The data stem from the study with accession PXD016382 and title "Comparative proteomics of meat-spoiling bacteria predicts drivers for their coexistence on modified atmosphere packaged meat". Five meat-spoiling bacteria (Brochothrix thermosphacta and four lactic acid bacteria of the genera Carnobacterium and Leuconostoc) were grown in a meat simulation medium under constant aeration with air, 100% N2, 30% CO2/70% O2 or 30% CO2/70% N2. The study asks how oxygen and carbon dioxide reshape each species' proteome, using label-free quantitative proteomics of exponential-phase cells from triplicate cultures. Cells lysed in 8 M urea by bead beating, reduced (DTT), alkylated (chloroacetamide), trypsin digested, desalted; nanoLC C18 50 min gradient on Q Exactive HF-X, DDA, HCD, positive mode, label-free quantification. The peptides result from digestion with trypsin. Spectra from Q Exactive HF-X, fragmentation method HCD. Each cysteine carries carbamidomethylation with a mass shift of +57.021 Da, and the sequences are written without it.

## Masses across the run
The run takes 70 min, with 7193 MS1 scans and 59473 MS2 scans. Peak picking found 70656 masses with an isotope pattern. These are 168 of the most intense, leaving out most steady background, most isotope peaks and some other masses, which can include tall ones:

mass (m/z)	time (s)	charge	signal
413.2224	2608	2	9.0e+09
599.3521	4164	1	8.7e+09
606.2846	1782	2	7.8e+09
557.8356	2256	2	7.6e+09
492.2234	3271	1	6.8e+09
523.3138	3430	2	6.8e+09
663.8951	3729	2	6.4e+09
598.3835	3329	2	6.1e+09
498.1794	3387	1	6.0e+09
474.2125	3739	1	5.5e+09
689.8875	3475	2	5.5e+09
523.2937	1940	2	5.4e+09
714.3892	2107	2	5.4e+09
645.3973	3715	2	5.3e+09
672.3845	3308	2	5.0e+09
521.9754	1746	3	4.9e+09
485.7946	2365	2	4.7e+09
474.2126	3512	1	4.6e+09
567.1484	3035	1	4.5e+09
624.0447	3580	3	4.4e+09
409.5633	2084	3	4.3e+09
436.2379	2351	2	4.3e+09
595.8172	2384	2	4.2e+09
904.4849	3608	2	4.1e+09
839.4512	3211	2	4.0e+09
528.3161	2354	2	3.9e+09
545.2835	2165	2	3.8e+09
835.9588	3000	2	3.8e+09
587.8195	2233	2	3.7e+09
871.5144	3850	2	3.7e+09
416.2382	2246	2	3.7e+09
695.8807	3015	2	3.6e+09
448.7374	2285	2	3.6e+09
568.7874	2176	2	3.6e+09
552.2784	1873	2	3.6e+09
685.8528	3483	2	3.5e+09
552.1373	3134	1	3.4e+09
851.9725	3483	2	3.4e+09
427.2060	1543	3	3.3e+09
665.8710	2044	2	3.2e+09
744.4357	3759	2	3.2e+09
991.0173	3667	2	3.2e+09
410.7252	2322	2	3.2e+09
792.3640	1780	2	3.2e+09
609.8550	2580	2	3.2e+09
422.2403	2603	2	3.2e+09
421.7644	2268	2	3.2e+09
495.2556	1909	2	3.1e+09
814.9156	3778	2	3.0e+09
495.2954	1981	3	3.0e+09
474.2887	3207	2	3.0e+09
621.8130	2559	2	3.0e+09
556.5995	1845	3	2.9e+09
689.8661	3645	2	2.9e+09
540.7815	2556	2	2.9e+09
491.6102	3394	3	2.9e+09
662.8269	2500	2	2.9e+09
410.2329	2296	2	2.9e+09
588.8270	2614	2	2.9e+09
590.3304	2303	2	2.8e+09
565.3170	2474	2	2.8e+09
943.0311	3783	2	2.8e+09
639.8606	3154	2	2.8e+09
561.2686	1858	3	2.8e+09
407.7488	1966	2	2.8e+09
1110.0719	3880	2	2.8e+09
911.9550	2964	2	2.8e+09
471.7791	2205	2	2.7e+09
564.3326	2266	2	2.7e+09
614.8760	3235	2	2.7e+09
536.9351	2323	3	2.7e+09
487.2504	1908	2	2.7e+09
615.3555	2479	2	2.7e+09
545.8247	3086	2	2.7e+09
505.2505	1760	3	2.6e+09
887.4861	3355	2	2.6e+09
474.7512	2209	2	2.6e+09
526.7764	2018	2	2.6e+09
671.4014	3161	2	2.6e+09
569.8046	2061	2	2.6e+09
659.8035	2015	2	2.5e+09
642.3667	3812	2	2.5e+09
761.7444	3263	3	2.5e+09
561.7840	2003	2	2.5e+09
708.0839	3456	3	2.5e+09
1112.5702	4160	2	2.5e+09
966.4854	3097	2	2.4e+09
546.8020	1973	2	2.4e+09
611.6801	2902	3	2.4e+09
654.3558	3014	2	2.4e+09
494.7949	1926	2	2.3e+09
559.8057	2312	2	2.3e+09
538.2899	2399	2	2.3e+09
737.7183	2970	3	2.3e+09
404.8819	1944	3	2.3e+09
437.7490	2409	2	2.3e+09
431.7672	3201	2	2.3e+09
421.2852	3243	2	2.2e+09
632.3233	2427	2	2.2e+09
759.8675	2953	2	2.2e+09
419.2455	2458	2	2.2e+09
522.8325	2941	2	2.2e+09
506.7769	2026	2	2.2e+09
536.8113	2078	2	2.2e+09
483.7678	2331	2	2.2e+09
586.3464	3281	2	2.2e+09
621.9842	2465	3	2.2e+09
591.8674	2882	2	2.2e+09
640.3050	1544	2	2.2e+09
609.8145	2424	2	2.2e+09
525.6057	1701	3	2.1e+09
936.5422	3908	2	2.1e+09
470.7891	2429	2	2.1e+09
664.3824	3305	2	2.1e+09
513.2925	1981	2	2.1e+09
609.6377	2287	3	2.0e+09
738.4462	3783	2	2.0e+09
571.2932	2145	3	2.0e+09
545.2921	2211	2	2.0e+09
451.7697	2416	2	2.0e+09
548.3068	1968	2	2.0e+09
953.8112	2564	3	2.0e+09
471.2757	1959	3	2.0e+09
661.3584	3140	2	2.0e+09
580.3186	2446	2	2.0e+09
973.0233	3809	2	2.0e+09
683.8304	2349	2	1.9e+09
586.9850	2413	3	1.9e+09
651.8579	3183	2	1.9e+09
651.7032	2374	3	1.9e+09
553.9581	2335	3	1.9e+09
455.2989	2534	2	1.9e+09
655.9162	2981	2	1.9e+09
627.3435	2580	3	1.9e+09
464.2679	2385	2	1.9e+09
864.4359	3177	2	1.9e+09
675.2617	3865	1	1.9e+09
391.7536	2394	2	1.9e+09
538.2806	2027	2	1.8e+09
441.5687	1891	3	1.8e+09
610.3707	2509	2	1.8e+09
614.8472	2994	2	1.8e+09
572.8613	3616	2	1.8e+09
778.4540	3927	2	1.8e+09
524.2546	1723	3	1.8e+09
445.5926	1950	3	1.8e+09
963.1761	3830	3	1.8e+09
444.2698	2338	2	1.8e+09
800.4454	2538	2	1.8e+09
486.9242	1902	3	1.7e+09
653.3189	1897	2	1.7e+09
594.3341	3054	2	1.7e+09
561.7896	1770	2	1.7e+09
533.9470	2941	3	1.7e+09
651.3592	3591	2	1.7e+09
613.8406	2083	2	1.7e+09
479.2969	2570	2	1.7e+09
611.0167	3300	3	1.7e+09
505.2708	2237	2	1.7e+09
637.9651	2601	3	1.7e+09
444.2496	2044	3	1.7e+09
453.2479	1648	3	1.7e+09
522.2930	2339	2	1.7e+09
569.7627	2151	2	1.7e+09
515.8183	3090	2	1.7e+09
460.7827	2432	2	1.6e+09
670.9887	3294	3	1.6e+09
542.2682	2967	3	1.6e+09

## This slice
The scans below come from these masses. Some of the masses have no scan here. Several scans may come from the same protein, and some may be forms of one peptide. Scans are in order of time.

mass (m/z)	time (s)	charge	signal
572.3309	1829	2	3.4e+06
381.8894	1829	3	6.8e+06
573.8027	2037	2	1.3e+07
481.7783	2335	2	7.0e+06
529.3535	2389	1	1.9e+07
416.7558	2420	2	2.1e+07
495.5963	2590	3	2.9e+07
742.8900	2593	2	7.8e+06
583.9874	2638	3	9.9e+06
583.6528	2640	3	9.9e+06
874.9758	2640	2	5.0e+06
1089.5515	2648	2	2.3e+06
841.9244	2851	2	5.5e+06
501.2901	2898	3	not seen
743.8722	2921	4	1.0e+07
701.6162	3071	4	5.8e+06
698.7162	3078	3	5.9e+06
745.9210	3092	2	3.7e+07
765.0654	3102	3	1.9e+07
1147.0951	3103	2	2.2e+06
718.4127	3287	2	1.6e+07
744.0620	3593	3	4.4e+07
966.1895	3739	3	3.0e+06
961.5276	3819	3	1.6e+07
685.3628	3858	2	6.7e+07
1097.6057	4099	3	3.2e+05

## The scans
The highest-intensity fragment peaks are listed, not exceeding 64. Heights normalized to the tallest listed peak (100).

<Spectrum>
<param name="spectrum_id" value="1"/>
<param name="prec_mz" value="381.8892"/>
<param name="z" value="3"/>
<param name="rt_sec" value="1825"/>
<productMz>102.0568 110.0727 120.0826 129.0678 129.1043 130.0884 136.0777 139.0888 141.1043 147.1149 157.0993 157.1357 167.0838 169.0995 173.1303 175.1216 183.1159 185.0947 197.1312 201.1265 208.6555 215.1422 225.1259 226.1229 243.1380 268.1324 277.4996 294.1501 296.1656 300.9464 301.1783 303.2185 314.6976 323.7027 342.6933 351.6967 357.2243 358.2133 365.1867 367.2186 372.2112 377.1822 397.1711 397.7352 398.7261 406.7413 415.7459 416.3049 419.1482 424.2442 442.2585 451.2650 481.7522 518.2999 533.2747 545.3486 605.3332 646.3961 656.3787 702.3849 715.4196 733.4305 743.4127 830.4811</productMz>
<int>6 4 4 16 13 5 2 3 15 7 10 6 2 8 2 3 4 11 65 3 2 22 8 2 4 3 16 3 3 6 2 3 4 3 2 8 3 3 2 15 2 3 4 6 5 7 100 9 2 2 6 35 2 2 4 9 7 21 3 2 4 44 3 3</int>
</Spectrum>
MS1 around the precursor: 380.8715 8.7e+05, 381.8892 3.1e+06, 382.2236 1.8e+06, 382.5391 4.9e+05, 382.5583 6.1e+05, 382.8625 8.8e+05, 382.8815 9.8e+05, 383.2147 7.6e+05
Potential peptides:
- EIAPSTELRK	very strong, 99%
Identified fragments: y1 147.1149; y2 303.2185; y3 416.3049; y3^2+ 208.6555; y4 545.3486; y5 646.3961; y5^2+ 323.7027; y6 733.4305; y6^2+ 367.2186; y7 830.4811; y7^2+ 415.7459; y7^3+ 277.4996; y8^2+ 451.2650; y8^3+ 301.1783; b2 243.1380; y1-H2O 129.1043; y1-NH3 130.0884; y5-H2O^2+ 314.6976; y6-H2O 715.4196; y6-H2O^2+ 358.2133; y7-H2O^2+ 406.7413; y8-H2O^2+ 442.2585; b2-H2O 225.1259; b3-H2O 296.1656; a1 102.0568; a2 215.1422; internal AP-CO 141.1043; internal PS-CO 157.0993; internal PS-H2O 167.0838; internal AP 169.0995; internal PS 185.0947

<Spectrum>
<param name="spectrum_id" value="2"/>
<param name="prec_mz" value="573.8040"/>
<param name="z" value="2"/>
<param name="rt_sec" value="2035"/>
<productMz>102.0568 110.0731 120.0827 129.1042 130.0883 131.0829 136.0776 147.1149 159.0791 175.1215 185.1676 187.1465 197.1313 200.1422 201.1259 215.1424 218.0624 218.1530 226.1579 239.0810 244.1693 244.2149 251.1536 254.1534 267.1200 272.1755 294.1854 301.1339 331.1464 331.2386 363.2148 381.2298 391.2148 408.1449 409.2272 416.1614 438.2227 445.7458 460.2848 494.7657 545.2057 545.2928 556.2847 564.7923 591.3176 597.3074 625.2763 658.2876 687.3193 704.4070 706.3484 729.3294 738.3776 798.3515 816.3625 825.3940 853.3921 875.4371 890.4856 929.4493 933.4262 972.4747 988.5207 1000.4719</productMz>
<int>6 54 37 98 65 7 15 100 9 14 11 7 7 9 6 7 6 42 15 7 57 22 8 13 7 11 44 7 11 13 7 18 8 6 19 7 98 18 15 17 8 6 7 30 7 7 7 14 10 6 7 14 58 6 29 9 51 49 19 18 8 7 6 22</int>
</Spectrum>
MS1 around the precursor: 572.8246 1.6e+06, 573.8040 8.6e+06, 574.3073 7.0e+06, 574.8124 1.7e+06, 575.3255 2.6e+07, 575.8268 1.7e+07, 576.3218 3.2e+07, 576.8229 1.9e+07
Potential peptides:
- GTIHYDELAK	very strong, 99%
Identified fragments: y1 147.1149; y2 218.1530; y3 331.2386; y4 460.2848; y6 738.3776; y7 875.4371; y7^2+ 438.2227; y8 988.5207; y8^2+ 494.7657; y9^2+ 545.2928; b2 159.0791; b4 409.2272; b6 687.3193; b7 816.3625; b8 929.4493; y1-H2O 129.1042; y1-NH3 130.0883; y2-H2O 200.1422; y2-NH3 201.1259; b3-H2O 254.1534; b4-H2O 391.2148; b7-H2O 798.3515; a2 131.0829; a3 244.1693; a4 381.2298; prec-H2O^2+ 564.7923; internal TI-CO 187.1465; internal TI-H2O 197.1313; internal TI 215.1424; internal IH 251.1536; internal HY 301.1339; internal YDE 408.1449; internal HYD 416.1614; internal HYDE 545.2057; E immonium 102.0568; H immonium 110.0731; Y immonium 136.0776

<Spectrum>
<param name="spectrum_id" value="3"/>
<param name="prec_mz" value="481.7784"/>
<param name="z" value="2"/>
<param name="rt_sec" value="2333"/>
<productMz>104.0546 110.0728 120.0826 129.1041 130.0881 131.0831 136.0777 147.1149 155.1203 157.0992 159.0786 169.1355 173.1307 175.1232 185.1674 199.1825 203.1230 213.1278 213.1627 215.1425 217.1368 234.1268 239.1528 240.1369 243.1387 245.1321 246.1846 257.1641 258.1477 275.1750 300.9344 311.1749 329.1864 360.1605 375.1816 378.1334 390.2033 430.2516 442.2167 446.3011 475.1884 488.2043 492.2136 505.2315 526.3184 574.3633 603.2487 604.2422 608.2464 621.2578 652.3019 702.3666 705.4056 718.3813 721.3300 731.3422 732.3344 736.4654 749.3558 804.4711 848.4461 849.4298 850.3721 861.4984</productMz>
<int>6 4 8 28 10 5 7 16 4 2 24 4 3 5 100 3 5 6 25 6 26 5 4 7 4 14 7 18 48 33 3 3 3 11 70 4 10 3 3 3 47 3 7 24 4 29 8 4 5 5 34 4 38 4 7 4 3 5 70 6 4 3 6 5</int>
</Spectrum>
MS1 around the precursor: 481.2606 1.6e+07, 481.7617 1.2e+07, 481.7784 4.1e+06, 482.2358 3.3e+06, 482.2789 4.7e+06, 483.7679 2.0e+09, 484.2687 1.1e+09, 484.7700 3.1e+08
Potential peptides:
- TGVMGASIVK	very strong, 99%
Identified fragments: y1 147.1149; y2 246.1846; y4 446.3011; y6 574.3633; y7 705.4056; y8 804.4711; y9 861.4984; b2 159.0786; b3 258.1477; y1-H2O 129.1041; y1-NH3 130.0881; b3-H2O 240.1369; a2 131.0831; internal GASI 329.1864; M immonium 104.0546

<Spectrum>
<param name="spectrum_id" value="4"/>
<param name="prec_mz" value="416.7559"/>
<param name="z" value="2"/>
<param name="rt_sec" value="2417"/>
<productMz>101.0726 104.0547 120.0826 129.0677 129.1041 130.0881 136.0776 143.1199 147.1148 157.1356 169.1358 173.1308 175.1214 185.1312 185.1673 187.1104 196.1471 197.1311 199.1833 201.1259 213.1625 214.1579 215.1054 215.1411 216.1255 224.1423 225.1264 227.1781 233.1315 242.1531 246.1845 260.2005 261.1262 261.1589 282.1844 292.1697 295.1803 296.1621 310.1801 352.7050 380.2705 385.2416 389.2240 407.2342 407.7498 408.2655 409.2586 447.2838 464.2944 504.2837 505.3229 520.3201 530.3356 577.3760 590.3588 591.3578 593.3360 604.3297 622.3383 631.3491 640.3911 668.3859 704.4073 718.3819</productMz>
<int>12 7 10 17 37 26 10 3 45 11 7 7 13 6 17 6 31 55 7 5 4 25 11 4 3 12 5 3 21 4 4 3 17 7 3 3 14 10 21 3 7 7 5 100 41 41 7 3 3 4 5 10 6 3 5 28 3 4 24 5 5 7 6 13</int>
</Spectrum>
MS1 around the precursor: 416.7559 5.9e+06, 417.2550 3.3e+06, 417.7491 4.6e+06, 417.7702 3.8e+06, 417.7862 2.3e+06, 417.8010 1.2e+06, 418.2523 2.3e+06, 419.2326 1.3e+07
Potential peptides:
- QIALPYK	very strong, 99%
Identified fragments: y1 147.1148; y2 310.1801; y3 407.2342; y4 520.3201; y5 591.3578; b2 242.1531; y1-H2O 129.1041; y1-NH3 130.0881; y2-H2O 292.1697; y3-H2O 389.2240; b2-H2O 224.1423; b2-NH3 225.1264; b3-H2O 295.1803; b3-NH3 296.1621; b4-H2O 408.2655; b5-H2O 505.3229; b6-H2O 668.3859; a1 101.0726; a2 214.1579; prec-H2O^2+ 407.7498; internal IA-CO 157.1356; internal IA 185.1312; internal PY-CO 233.1315; internal PY 261.1262; internal ALP 282.1844; Y immonium 136.0776

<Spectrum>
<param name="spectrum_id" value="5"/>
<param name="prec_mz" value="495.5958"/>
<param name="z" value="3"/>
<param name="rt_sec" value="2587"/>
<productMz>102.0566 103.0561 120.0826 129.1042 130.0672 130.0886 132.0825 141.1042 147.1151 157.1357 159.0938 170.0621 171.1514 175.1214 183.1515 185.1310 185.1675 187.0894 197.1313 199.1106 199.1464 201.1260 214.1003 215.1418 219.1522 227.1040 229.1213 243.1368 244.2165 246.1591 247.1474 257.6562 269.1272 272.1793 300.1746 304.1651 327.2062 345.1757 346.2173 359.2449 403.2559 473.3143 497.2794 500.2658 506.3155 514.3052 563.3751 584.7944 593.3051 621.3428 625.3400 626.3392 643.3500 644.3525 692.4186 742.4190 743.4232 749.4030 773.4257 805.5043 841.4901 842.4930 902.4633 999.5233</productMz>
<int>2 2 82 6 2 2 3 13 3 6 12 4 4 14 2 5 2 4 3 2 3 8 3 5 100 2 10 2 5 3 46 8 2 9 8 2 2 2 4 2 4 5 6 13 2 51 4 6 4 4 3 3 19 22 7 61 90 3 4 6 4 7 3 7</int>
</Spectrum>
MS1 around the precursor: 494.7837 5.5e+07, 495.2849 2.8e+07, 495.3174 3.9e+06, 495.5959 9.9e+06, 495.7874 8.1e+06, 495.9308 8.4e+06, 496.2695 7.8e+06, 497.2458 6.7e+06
Potential peptides:
- LWWPEGNEPTKK	strong, 90%
Identified fragments: y1 147.1151; y4 473.3143; y7 773.4257; y8 902.4633; y9 999.5233; y9^2+ 500.2658; y10^2+ 593.3051; b2 300.1746; y1-H2O 129.1042; y1-NH3 130.0886; y10-NH3^2+ 584.7944; a2 272.1793; E immonium 102.0566; W immonium 159.0938
Probable second peptide in the scan: FVVEPLER, charge 2, m/z 494.78; its peaks: y1 175.1214; b2 247.1474; y2 304.1651; b3 346.2173; y4 514.3052; y5 643.3500; y6 742.4190; y7 841.4901

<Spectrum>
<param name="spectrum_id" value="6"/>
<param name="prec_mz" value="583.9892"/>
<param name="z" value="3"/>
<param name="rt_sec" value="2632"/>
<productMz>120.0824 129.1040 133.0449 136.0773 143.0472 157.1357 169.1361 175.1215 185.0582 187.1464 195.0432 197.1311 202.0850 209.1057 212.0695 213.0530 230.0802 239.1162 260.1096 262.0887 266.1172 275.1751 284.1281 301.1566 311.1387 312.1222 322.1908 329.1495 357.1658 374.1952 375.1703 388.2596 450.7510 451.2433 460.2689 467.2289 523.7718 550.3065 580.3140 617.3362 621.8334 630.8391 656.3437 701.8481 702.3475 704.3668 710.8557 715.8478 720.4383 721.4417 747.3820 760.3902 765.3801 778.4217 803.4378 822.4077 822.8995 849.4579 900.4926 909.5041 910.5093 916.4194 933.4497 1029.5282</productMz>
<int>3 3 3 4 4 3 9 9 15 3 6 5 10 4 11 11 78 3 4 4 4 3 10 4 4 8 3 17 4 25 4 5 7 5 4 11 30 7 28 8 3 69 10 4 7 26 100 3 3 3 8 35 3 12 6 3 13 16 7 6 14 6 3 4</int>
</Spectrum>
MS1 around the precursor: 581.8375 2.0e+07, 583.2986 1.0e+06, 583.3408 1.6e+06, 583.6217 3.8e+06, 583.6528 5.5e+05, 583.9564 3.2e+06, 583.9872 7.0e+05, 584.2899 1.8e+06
Potential peptides:
- AHIEVLDAPVSGGDLGAK with an M+1 precursor	very strong, 99%
Identified fragments: y3 275.1751; y4 388.2596; y7 617.3362; y8 704.3668; y9 803.4378; y10 900.4926; y10^2+ 450.7510; b2 209.1057; b3 322.1908; b5 550.3065; b7 778.4217; b8 849.4579; y1-H2O 129.1040

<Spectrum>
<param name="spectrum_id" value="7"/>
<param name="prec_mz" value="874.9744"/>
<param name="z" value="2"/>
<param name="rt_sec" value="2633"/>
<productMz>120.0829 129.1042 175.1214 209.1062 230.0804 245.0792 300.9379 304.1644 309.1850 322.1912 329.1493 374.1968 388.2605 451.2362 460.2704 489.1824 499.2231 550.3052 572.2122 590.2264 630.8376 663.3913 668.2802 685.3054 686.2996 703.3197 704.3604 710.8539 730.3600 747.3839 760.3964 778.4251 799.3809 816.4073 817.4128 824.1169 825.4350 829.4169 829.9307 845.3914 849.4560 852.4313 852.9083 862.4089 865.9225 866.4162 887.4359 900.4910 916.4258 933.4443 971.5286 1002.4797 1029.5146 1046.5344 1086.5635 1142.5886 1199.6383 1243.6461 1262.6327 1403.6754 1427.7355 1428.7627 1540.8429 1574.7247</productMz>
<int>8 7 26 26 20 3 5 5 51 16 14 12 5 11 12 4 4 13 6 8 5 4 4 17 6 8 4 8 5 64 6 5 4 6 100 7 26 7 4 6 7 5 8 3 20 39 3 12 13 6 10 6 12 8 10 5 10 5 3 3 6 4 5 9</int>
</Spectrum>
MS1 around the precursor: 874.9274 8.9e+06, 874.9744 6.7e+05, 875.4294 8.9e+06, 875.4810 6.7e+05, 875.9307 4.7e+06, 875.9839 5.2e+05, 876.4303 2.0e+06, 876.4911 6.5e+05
Potential peptides:
- AHIEVLDAPVSGGDLGAK	very strong, 99%
Identified fragments: y4 388.2605; y8 704.3604; y10 900.4910; y11 971.5286; y12 1086.5635; y13 1199.6383; y16 1540.8429; b2 209.1062; b3 322.1912; b4 451.2362; b5 550.3052; b6 663.3913; b7 778.4251; b8 849.4560; y1-H2O 129.1042

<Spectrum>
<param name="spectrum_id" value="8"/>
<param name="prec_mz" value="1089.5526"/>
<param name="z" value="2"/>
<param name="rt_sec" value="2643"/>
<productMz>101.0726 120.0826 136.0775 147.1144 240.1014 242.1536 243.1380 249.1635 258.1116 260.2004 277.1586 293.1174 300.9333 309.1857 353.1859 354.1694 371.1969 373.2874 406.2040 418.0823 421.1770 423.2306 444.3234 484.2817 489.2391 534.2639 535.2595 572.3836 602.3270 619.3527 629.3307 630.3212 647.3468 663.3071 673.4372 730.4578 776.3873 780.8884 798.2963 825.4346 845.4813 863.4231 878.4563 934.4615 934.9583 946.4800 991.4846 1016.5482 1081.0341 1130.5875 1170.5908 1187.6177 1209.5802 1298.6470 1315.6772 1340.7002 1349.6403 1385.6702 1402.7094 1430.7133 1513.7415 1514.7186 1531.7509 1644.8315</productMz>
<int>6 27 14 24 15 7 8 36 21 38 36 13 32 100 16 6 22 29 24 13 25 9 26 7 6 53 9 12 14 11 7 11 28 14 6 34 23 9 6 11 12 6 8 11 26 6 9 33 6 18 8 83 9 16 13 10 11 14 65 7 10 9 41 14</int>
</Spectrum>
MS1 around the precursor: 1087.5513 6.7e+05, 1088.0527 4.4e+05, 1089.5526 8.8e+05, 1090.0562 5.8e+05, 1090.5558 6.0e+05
Potential peptides:
- LYEQLESQGNGNDGTQALIK	very strong, 99%
Identified fragments: y1 147.1144; y2 260.2004; y3 373.2874; y4 444.3234; y5 572.3836; y6 673.4372; y7 730.4578; y8 845.4813; y10 1016.5482; y11 1130.5875; y12 1187.6177; y13 1315.6772; y14 1402.7094; y15 1531.7509; y16 1644.8315; b2 277.1586; b3 406.2040; b4 534.2639; b5 647.3468; b6 776.3873; b7 863.4231; b8 991.4846; y12-NH3 1170.5908; y13-NH3 1298.6470; y14-NH3 1385.6702; y15-H2O 1513.7415; y15-NH3 1514.7186; b5-H2O 629.3307; b5-NH3 630.3212; a2 249.1635; a5 619.3527; prec-NH3^2+ 1081.0341; internal EQ-H2O 240.1014; internal QL 242.1536; internal LE 243.1380; internal EQ 258.1116; internal YE 293.1174; internal EQL-H2O 353.1859; internal EQL 371.1969; internal YEQ 421.1770; Q immonium 101.0726; Y immonium 136.0775

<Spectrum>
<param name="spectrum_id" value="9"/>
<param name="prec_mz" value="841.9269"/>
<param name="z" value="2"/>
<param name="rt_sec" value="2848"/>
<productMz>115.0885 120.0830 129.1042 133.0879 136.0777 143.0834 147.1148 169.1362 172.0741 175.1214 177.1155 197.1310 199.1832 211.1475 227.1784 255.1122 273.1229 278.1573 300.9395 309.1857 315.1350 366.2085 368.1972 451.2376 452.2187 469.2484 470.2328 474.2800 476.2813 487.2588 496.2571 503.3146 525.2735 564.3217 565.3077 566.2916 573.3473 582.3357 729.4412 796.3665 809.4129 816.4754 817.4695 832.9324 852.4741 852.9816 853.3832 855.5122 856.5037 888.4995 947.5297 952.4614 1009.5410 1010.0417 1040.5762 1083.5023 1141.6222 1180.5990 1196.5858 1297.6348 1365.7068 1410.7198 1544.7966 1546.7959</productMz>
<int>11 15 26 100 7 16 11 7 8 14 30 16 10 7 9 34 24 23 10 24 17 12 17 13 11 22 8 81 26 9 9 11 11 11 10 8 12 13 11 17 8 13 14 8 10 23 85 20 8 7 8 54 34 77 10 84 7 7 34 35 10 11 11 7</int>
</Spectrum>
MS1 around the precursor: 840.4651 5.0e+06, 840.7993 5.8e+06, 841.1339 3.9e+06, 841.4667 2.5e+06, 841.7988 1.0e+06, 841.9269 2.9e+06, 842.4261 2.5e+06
Potential peptides:
- NGTLTIMVGGNESAYR	very strong, 99%
Identified fragments: y1 175.1214; y4 496.2571; y7 796.3665; y8 853.3832; y9 952.4614; y10 1083.5023; y11 1196.5858; y12 1297.6348; y13 1410.7198; b2 172.0741; b3 273.1229; b5 487.2588; b3-H2O 255.1122; b4-H2O 368.1972; b5-H2O 469.2484; b5-NH3 470.2328; b6-H2O 582.3357; Y immonium 136.0777

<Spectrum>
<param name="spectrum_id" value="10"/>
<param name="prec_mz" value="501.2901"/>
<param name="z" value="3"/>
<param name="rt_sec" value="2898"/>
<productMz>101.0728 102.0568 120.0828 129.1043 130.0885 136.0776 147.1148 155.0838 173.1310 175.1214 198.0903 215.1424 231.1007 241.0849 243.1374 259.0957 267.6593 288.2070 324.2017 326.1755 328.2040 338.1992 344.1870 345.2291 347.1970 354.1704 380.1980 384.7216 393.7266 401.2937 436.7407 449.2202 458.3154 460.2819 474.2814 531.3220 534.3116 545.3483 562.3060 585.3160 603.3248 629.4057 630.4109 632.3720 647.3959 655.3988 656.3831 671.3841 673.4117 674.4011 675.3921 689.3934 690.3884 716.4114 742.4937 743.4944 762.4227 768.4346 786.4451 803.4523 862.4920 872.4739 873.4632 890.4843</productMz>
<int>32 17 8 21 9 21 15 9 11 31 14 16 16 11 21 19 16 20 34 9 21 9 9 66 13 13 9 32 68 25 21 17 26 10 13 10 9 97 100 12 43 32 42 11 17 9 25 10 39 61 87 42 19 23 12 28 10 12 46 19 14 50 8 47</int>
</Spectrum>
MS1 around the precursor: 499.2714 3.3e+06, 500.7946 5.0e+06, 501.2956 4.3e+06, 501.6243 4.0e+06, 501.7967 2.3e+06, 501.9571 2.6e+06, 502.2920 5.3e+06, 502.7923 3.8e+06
Potential peptides:
- KMTIELPGTALAEK	very strong, 99%
Identified fragments: y1 147.1148; y3 347.1970; y4 460.2819; y5 531.3220; y6 632.3720; y7 689.3934; y8 786.4451; y8^2+ 393.7266; b4 474.2814; b5 603.3248; b6 716.4114; y1-H2O 129.1043; y1-NH3 130.0885; y7-H2O 671.3841; y8-H2O 768.4346; y8-H2O^2+ 384.7216; b5-H2O 585.3160; internal TIE-H2O 326.1755; internal TIE 344.1870; E immonium 102.0568

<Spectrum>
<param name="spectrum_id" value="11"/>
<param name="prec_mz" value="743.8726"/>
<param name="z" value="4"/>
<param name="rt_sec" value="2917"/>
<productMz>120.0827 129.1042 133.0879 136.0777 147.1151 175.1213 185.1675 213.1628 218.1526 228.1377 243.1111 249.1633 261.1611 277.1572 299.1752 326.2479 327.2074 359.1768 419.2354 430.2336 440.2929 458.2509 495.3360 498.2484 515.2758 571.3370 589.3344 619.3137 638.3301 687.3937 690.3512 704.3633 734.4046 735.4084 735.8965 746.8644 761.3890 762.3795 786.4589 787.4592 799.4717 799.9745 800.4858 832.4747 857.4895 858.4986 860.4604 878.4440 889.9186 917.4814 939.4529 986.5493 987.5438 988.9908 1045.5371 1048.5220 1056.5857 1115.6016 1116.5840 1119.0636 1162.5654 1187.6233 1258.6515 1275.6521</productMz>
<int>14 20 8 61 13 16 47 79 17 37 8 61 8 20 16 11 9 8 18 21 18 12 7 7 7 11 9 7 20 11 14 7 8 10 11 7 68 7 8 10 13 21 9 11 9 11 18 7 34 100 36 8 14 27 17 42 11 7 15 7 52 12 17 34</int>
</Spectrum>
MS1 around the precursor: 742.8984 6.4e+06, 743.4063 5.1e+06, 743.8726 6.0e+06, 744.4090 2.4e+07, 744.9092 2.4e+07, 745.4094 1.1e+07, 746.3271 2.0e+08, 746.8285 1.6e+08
Potential peptides:
- YLSENQFLVVGNDHLGHGDSVATVEDR with an M+1 precursor	strong, 90%
Identified fragments: y1 175.1213; y5 619.3137; y6 690.3512; y14^2+ 746.8644; y14^3+ 498.2484; y17^2+ 889.9186; y18^2+ 939.4529; y19^2+ 988.9908; y20^2+ 1045.5371; y21^2+ 1119.0636; b2 277.1572; a2 249.1633; F immonium 120.0827; Y immonium 136.0777

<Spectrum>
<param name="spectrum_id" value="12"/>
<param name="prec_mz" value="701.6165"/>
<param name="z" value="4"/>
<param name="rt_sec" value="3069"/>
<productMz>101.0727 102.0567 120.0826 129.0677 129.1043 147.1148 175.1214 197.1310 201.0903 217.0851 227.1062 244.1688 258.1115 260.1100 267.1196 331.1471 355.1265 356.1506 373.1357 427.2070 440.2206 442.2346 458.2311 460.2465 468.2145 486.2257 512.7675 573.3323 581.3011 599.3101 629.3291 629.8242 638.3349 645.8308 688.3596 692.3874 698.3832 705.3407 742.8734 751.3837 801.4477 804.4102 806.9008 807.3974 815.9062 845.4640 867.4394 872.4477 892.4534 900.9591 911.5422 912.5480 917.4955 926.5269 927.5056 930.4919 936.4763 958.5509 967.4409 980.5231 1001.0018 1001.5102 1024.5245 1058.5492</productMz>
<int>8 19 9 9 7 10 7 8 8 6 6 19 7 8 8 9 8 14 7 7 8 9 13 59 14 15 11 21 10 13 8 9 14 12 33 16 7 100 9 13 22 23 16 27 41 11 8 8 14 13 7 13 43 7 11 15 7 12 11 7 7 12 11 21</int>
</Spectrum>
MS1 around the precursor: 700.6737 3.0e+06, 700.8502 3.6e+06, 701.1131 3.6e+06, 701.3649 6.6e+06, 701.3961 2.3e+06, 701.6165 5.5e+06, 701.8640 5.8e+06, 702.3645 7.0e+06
Potential peptides:
- QLHQDLGREPTPEEIGAELDLPTDK with an M+2 precursor	very strong, 99%
Identified fragments: y1 147.1148; y4 460.2465; y5 573.3323; y6 688.3596; y7 801.4477; y8 930.4919; y10 1058.5492; b11^2+ 638.3349; b13^2+ 751.3837; b14^2+ 815.9062; b15^2+ 872.4477; b16^2+ 900.9591; b17^2+ 936.4763; b18^2+ 1001.0018; y1-H2O 129.1043; y4-H2O 442.2346; b11-H2O^2+ 629.3291; b11-NH3^2+ 629.8242; b13-NH3^2+ 742.8734; b14-H2O^2+ 806.9008; b14-NH3^2+ 807.3974; b16-NH3^2+ 892.4534; a1 101.0727; internal GA 129.0677; internal AE 201.0903; internal TD 217.0851; internal EP 227.1062; internal GAE 258.1115; internal PEE 356.1506; E immonium 102.0567; b18^2+ 13C 1001.5102

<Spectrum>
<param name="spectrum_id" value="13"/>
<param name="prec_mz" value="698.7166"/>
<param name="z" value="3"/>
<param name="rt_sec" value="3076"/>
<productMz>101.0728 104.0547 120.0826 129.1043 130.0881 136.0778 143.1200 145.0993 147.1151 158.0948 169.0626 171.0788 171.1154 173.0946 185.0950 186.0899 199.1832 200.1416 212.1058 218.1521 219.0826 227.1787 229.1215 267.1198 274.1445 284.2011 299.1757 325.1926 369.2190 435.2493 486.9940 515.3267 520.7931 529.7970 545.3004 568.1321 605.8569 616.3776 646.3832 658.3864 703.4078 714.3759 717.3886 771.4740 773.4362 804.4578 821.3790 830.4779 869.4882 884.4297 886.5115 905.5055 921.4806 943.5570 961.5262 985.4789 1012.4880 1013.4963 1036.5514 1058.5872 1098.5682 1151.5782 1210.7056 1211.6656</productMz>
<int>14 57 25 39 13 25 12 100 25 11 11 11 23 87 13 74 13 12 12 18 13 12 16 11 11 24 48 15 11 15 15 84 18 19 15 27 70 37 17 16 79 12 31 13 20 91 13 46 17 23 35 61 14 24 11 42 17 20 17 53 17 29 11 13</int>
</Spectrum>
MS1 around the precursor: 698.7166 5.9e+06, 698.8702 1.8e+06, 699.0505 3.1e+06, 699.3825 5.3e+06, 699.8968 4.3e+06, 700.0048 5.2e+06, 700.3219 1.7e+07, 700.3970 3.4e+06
Potential peptides:
- TATSDKILIDMTTSTPSLAK	very strong, 99%
Identified fragments: y1 147.1151; y2 218.1521; y5 515.3267; y6 616.3776; y7 703.4078; y8 804.4578; y9 905.5055; y10 1036.5514; y11 1151.5782; y18^2+ 961.5262; b2 173.0946; b3 274.1445; b7 717.3886; b8 830.4779; b9 943.5570; b10 1058.5872; b10^2+ 529.7970; y1-H2O 129.1043; y1-NH3 130.0881; y2-H2O 200.1416; b10-H2O^2+ 520.7931; a2 145.0993; internal PS 185.0950; internal IL-CO 199.1832; internal IL 227.1787; internal ID 229.1215; internal PSLA 369.2190; M immonium 104.0547

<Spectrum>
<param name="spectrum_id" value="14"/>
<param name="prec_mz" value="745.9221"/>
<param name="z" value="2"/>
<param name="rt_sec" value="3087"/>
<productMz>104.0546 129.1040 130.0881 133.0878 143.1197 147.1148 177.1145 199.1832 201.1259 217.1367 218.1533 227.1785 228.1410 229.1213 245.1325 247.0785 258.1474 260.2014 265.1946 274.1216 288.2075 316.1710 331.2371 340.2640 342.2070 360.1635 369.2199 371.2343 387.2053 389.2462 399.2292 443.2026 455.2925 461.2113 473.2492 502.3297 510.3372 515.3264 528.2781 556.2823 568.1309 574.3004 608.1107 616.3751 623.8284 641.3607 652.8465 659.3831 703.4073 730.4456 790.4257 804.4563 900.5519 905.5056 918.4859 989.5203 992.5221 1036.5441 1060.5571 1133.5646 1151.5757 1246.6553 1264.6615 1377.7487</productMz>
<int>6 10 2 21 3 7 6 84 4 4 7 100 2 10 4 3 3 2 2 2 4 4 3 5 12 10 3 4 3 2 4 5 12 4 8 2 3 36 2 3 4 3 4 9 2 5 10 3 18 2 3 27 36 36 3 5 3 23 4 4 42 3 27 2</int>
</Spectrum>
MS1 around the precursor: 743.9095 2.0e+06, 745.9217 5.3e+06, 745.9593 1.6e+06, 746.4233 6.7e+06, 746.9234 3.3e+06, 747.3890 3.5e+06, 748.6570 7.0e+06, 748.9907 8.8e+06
Against scan 13, the neutral mass is about 603.30 Da lighter. The peaks in common include that scan's y2, y5, y6, y7, y8, y9, y10 and y11. Moved by the same mass: scan 13's b8 to 227.1785 (b2 here), b9 to 340.2640 (b3 here), b10 to 455.2925 (b4 here).
Potential peptides:
- ILIDMTTSTPSLAK	very strong, 99%
Identified fragments: y1 147.1148; y2 218.1533; y3 331.2371; y5 515.3264; y6 616.3751; y7 703.4073; y8 804.4563; y9 905.5056; y10 1036.5441; y11 1151.5757; y12 1264.6615; y13 1377.7487; b2 227.1785; b3 340.2640; b4 455.2925; y1-H2O 129.1040; y1-NH3 130.0881; y2-NH3 201.1259; y11-H2O 1133.5646; y12-H2O 1246.6553; y12-H2O^2+ 623.8284; a2 199.1832; internal ID 229.1213; internal DM 247.0785; internal LID 342.2070; internal IDM 360.1635; internal PSLA 369.2199; internal TPSL 399.2292; internal IDMT 461.2113; internal LIDM 473.2492; M immonium 104.0546

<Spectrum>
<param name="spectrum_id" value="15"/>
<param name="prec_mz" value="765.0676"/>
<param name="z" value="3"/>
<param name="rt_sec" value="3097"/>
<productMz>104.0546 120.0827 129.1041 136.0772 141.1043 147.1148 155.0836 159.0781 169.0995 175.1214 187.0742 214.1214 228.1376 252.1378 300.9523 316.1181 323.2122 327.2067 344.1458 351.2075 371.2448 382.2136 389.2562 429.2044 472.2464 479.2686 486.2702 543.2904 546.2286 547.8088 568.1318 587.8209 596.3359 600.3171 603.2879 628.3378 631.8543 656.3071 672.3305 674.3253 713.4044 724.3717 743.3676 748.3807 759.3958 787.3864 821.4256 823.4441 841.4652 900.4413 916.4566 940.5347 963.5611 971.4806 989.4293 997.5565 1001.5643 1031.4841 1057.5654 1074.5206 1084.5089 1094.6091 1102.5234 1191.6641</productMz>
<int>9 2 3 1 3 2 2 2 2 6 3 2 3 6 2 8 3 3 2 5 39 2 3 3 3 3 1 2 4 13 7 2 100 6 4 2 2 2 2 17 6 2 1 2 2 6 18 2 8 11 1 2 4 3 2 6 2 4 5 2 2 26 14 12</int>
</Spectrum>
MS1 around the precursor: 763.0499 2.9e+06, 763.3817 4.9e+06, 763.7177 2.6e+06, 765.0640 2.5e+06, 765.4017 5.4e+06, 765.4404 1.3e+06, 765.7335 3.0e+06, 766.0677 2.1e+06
Potential peptides:
- DAEIKDDLMAPPGVQINDPVR	very strong, 99%
Identified fragments: y1 175.1214; y3 371.2448; y4 486.2702; y5 600.3171; y6 713.4044; y7 841.4652; y8 940.5347; y9 997.5565; y10 1094.6091; y10^2+ 547.8088; y11 1191.6641; y11^2+ 596.3359; y12^2+ 631.8543; b2 187.0742; b3 316.1181; b4 429.2044; b6 672.3305; b8 900.4413; b9 1031.4841; b10 1102.5234; y11-NH3^2+ 587.8209; b10-H2O 1084.5089; a2 159.0781; prec-NH3^3+ 759.3958; internal AP-CO 141.1043; internal PG 155.0836; internal AP 169.0995; internal VQ 228.1376; internal PPG 252.1378; internal PPGV 351.2075; internal PGVQ 382.2136; internal IKDD 472.2464; internal PPGVQ 479.2686; M immonium 104.0546

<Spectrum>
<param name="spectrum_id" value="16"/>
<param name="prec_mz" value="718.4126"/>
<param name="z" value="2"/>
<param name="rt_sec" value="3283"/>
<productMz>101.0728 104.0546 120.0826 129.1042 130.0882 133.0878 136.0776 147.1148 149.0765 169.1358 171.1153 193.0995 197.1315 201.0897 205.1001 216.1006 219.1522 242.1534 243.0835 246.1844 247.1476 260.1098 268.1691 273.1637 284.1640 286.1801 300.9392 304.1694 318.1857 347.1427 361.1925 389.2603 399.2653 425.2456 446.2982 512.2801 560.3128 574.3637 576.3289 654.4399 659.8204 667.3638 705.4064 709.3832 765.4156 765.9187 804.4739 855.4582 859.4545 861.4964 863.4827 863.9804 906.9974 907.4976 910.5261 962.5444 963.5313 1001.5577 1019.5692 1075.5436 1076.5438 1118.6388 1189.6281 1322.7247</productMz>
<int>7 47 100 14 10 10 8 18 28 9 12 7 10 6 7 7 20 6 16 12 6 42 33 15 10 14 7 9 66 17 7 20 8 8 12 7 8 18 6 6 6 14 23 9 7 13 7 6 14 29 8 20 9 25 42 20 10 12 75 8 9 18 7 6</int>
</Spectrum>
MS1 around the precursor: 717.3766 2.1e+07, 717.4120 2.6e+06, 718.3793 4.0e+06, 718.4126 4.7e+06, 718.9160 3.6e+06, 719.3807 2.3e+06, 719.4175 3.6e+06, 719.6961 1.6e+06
Against scan 3, this peptide measures about 473.27 Da heavier. The peaks in common include scan 3's y1, y2, y6, y7, y8 and y9.
Potential peptides:
- IGFVGTGVMGASIVK	very strong, 99%
Identified fragments: y1 147.1148; y2 246.1844; y6 574.3637; y7 705.4064; y8 804.4739; y9 861.4964; y10 962.5444; y11 1019.5692; y12 1118.6388; y14 1322.7247; b2 171.1153; b3 318.1857; y1-H2O 129.1042; y1-NH3 130.0882; y11-H2O 1001.5577; internal GF 205.1001; internal GTG 216.1006; internal FV-CO 219.1522; internal FV 247.1476; internal MGA 260.1098; internal GFV 304.1694; internal MGAS 347.1427; internal GFVG 361.1925; M immonium 104.0546; F immonium 120.0826

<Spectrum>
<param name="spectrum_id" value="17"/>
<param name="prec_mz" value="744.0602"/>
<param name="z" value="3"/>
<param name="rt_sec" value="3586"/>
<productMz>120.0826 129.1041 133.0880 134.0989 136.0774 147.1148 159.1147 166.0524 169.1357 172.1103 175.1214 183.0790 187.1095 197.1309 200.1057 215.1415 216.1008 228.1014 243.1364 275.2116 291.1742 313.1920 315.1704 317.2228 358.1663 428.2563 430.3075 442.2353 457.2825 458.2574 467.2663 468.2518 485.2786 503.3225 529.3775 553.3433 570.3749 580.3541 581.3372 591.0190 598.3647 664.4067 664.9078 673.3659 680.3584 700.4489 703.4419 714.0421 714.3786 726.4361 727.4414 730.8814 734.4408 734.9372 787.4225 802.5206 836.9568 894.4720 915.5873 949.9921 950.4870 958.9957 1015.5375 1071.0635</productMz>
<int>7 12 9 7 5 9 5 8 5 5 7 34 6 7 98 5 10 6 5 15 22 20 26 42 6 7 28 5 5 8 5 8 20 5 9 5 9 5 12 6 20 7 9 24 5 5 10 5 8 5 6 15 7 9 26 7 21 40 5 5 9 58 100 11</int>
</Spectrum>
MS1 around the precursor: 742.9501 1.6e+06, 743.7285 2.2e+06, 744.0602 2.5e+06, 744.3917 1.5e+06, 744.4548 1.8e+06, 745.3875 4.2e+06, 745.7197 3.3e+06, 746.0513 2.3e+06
Potential peptides:
- AQLEDVLDTLTDREENVLR with an M+1 precursor	very strong, 99%
Identified fragments: y1 175.1214; y7^2+ 458.2574; y11^2+ 673.3659; y12^2+ 730.8814; y13^2+ 787.4225; y14^2+ 836.9568; y15^2+ 894.4720; y16^2+ 958.9957; y17^2+ 1015.5375; b2 200.1057; b3 313.1920; b4 442.2353; y16-H2O^2+ 949.9921; y16-NH3^2+ 950.4870; y18-NH3^2+ 1071.0635; b2-NH3 183.0790; a2 172.1103; internal TL-H2O 197.1309; internal TL 215.1415; internal LE 243.1364; internal LED 358.1663

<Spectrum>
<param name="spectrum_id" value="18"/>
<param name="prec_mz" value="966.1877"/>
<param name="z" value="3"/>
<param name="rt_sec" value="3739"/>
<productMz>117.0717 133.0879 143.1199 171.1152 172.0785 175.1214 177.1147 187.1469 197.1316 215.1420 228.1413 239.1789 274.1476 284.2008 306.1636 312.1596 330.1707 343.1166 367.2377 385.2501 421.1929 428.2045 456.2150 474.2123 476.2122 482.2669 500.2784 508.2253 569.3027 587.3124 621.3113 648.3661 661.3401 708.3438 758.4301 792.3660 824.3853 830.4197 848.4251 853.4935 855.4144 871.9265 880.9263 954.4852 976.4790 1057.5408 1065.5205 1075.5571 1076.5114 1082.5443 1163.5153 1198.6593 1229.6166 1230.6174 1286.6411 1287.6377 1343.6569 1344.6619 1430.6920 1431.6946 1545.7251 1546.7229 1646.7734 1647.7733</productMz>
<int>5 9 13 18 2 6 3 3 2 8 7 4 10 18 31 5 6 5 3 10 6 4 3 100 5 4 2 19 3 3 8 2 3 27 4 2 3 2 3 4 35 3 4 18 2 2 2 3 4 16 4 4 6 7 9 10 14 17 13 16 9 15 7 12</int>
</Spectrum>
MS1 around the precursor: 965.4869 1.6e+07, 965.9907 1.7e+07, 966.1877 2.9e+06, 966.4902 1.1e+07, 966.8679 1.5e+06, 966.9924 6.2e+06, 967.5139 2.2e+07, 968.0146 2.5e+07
Potential peptides:
- KGWATTIPTELPILVISGDQDPVGGM(ox)GK	weak, 60%
Identified fragments: y7 661.3401; y12 1163.5153; b7 758.4301; b11 1198.6593; b12^2+ 648.3661
Probable second peptide in the scan: GILTDSGGFQVFSLSDMR, charge 2, m/z 965.49; its peaks: b2 171.1152; y1 175.1214; b3 284.2008; y2 306.1636; b4 385.2501; y3 421.1929; b5 500.2784; y4 508.2253; b6 587.3124; y5 621.3113; y6 708.3438; b9 848.4251; y7 855.4144; y8 954.4852; b11 1075.5571; y9 1082.5443; y10 1229.6166; y11 1286.6411; y12 1343.6569; y13 1430.6920; y14 1545.7251; y15 1646.7734

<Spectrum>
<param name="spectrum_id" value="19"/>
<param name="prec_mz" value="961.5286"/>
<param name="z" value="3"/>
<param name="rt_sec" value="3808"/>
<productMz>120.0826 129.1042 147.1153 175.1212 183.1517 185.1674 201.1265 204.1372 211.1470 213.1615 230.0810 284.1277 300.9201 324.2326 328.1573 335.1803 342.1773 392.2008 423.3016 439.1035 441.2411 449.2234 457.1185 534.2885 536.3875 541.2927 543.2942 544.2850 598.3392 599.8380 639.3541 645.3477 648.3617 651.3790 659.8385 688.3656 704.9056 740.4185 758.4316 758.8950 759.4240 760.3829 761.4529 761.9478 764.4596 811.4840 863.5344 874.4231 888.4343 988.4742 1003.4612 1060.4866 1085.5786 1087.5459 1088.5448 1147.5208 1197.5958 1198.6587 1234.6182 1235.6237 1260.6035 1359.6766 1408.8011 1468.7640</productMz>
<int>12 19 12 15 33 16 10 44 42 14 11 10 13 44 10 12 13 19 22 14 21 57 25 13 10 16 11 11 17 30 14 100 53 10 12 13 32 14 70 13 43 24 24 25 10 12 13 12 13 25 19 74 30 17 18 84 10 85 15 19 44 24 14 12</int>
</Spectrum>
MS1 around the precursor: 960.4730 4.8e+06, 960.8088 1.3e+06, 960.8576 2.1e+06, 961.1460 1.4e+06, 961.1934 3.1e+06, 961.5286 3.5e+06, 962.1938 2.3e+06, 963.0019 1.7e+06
Potential peptides:
- KGWATTIPTELPILVISGDQDPVGGMGK with an M+2 precursor	very strong, 99%
Identified fragments: y1 147.1153; y2 204.1372; y3 335.1803; y4 392.2008; y5 449.2234; y8 760.3829; y9 888.4343; y10 1003.4612; y11 1060.4866; y12 1147.5208; y13 1260.6035; y14 1359.6766; b6 645.3477; b7 758.4316; b10 1085.5786; b10^2+ 543.2942; b11 1198.6587; b11^2+ 599.8380; b12^2+ 648.3617; b13 1408.8011; b13^2+ 704.9056; b14^2+ 761.4529; y1-H2O 129.1042; b7-H2O 740.4185; b10-H2O^2+ 534.2885; b12-H2O^2+ 639.3541; internal IP-CO 183.1517; internal LV-CO 185.1674; internal IS 201.1265; internal IP 211.1470; internal LV 213.1615; internal LPI 324.2326; internal PTE 328.1573; internal PILV 423.3016; internal IPTE 441.2411; internal PILVI 536.3875; internal PTELPI 651.3790; b14^2+ 13C 761.9478

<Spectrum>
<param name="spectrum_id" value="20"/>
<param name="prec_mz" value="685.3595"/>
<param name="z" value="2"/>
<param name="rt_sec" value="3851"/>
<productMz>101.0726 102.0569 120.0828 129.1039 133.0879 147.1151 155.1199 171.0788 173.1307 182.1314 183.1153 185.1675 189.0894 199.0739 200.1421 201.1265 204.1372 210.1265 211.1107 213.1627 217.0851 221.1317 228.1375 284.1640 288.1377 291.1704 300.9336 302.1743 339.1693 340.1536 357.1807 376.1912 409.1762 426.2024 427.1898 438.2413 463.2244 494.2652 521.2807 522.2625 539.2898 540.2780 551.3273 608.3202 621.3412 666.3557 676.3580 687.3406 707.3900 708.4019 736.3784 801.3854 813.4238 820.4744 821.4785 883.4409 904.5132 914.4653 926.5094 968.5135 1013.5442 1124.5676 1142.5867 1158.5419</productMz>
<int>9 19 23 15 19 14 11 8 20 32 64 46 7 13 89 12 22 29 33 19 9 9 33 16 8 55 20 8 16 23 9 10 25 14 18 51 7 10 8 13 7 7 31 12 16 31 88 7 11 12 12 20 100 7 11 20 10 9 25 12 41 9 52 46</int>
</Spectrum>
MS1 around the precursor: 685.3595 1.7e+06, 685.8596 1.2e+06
Potential peptides:
- QVESIFDIFSGK	strong, 90%
Identified fragments: y1 147.1151; y2 204.1372; y3 291.1704; y4 438.2413; y5 551.3273; y6 666.3557; y7 813.4238; y8 926.5094; y9 1013.5442; y10 1142.5867; b2 228.1375; b3 357.1807; y1-H2O 129.1039; y10-H2O 1124.5676; b2-H2O 210.1265; b2-NH3 211.1107; b3-H2O 339.1693; b3-NH3 340.1536; b4-H2O 426.2024; b4-NH3 427.1898; b5-H2O 539.2898; b5-NH3 540.2780; b6-NH3 687.3406; b7-H2O 801.3854; a1 101.0726; a2 200.1421; prec-H2O^2+ 676.3580; internal SI-CO 173.1307; internal SI-H2O 183.1153; internal ES-H2O 199.0739; internal SI 201.1265; internal ES 217.0851; internal IFD 376.1912; internal SIFD 463.2244; E immonium 102.0569; F immonium 120.0828
Probable second peptide in the scan: STLVM(ox)LVSAFAGR, charge 2, m/z 684.38; its peaks: b2 189.0894; b3 302.1743; y6 608.3202; y7 707.3900; y8 820.4744

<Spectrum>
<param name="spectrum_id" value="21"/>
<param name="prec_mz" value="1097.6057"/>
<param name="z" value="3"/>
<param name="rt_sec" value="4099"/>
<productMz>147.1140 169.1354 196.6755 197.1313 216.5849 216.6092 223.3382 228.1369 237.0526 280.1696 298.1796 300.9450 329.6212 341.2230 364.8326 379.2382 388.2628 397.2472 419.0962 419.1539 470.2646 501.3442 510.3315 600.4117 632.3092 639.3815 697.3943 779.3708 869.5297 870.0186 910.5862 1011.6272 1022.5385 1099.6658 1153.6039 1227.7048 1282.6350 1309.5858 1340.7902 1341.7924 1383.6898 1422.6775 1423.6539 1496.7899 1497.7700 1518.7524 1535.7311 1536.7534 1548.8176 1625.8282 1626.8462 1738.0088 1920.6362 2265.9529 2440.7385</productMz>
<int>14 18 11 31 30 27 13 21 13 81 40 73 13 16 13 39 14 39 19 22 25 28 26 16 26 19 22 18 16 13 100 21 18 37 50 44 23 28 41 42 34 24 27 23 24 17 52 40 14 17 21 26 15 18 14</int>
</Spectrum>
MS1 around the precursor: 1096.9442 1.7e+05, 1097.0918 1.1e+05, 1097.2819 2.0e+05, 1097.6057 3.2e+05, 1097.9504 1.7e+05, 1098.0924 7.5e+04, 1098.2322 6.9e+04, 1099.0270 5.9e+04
Potential peptides: none found

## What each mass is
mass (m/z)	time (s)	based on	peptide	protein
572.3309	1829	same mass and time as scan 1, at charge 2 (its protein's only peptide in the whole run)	EIAPSTELRK	DUF488 domain-containing protein (A0A4R9CI11) (rests on one peptide)
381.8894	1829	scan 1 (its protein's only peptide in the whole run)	EIAPSTELRK	DUF488 domain-containing protein (A0A4R9CI11) (rests on one peptide)
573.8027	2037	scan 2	GTIHYDELAK	sigA
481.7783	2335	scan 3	TGVMGASIVK	Oxidoreductase (A0A7Z8G4S7)
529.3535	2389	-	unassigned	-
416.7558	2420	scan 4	QIALPYK	sigA
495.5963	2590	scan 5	LWWPEGNEPTKK	Oxidoreductase (A0A7Z8G4S7)
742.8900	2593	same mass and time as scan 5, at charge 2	LWWPEGNEPTKK	Oxidoreductase (A0A7Z8G4S7)
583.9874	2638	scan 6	AHIEVLDAPVSGGDLGAK with an M+1 precursor	Oxidoreductase (A0A7Z8G4S7)
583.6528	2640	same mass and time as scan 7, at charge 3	AHIEVLDAPVSGGDLGAK	Oxidoreductase (A0A7Z8G4S7)
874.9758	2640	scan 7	AHIEVLDAPVSGGDLGAK	Oxidoreductase (A0A7Z8G4S7)
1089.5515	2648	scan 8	LYEQLESQGNGNDGTQALIK	Oxidoreductase (A0A7Z8G4S7)
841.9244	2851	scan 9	NGTLTIMVGGNESAYR	Oxidoreductase (A0A7Z8G4S7)
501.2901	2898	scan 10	KMTIELPGTALAEK	Oxidoreductase (A0A7Z8G4S7)
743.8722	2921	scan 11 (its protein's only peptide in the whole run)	YLSENQFLVVGNDHLGHGDSVATVEDR with an M+1 precursor	Esterase (A0A5F0MGA9) (rests on one peptide)
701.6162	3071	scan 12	QLHQDLGREPTPEEIGAELDLPTDK with an M+2 precursor	sigA
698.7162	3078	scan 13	TATSDKILIDMTTSTPSLAK	Oxidoreductase (A0A7Z8G4S7)
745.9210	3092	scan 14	ILIDMTTSTPSLAK	Oxidoreductase (A0A7Z8G4S7)
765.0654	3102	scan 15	DAEIKDDLMAPPGVQINDPVR	sigA
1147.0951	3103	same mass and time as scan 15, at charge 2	DAEIKDDLMAPPGVQINDPVR	sigA
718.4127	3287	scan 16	IGFVGTGVMGASIVK	Oxidoreductase (A0A7Z8G4S7)
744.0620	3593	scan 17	AQLEDVLDTLTDREENVLR with an M+1 precursor	sigA
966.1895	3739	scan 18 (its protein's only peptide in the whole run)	KGWATTIPTELPILVISGDQDPVGGM(ox)GK (uncertain)	Esterase (A0A5F0MGA9), if the peptide is right (rests on one peptide)
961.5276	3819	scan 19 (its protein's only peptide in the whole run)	KGWATTIPTELPILVISGDQDPVGGMGK with an M+2 precursor	Esterase (A0A5F0MGA9) (rests on one peptide)
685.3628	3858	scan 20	QVESIFDIFSGK	Oxidoreductase (A0A7Z8G4S7)
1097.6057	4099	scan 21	unassigned	-

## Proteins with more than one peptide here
- Scans 2, 4, 12, 15 and 17: 5 peptides of RNA polymerase sigma factor SigA (sigA, A0A2R8A0Q2). These scans cover residues 27-43, 84-104, 229-253 and 302-320 of its 372 residues.
- Scans 3, 5, 6, 7, 8, 9, 10, 13, 14, 16 and 20: 10 peptides of Oxidoreductase (CKN69_08000, A0A7Z8G4S7). These scans cover residues 4-18, 84-103, 112-157 and 250-295 of its 295 residues.
- Scans 11 and 19: 2 peptides of Esterase (CKN69_02800, A0A5F0MGA9). These scans cover residues 51-77 and 229-256 of its 306 residues. Scan 18 may belong here too.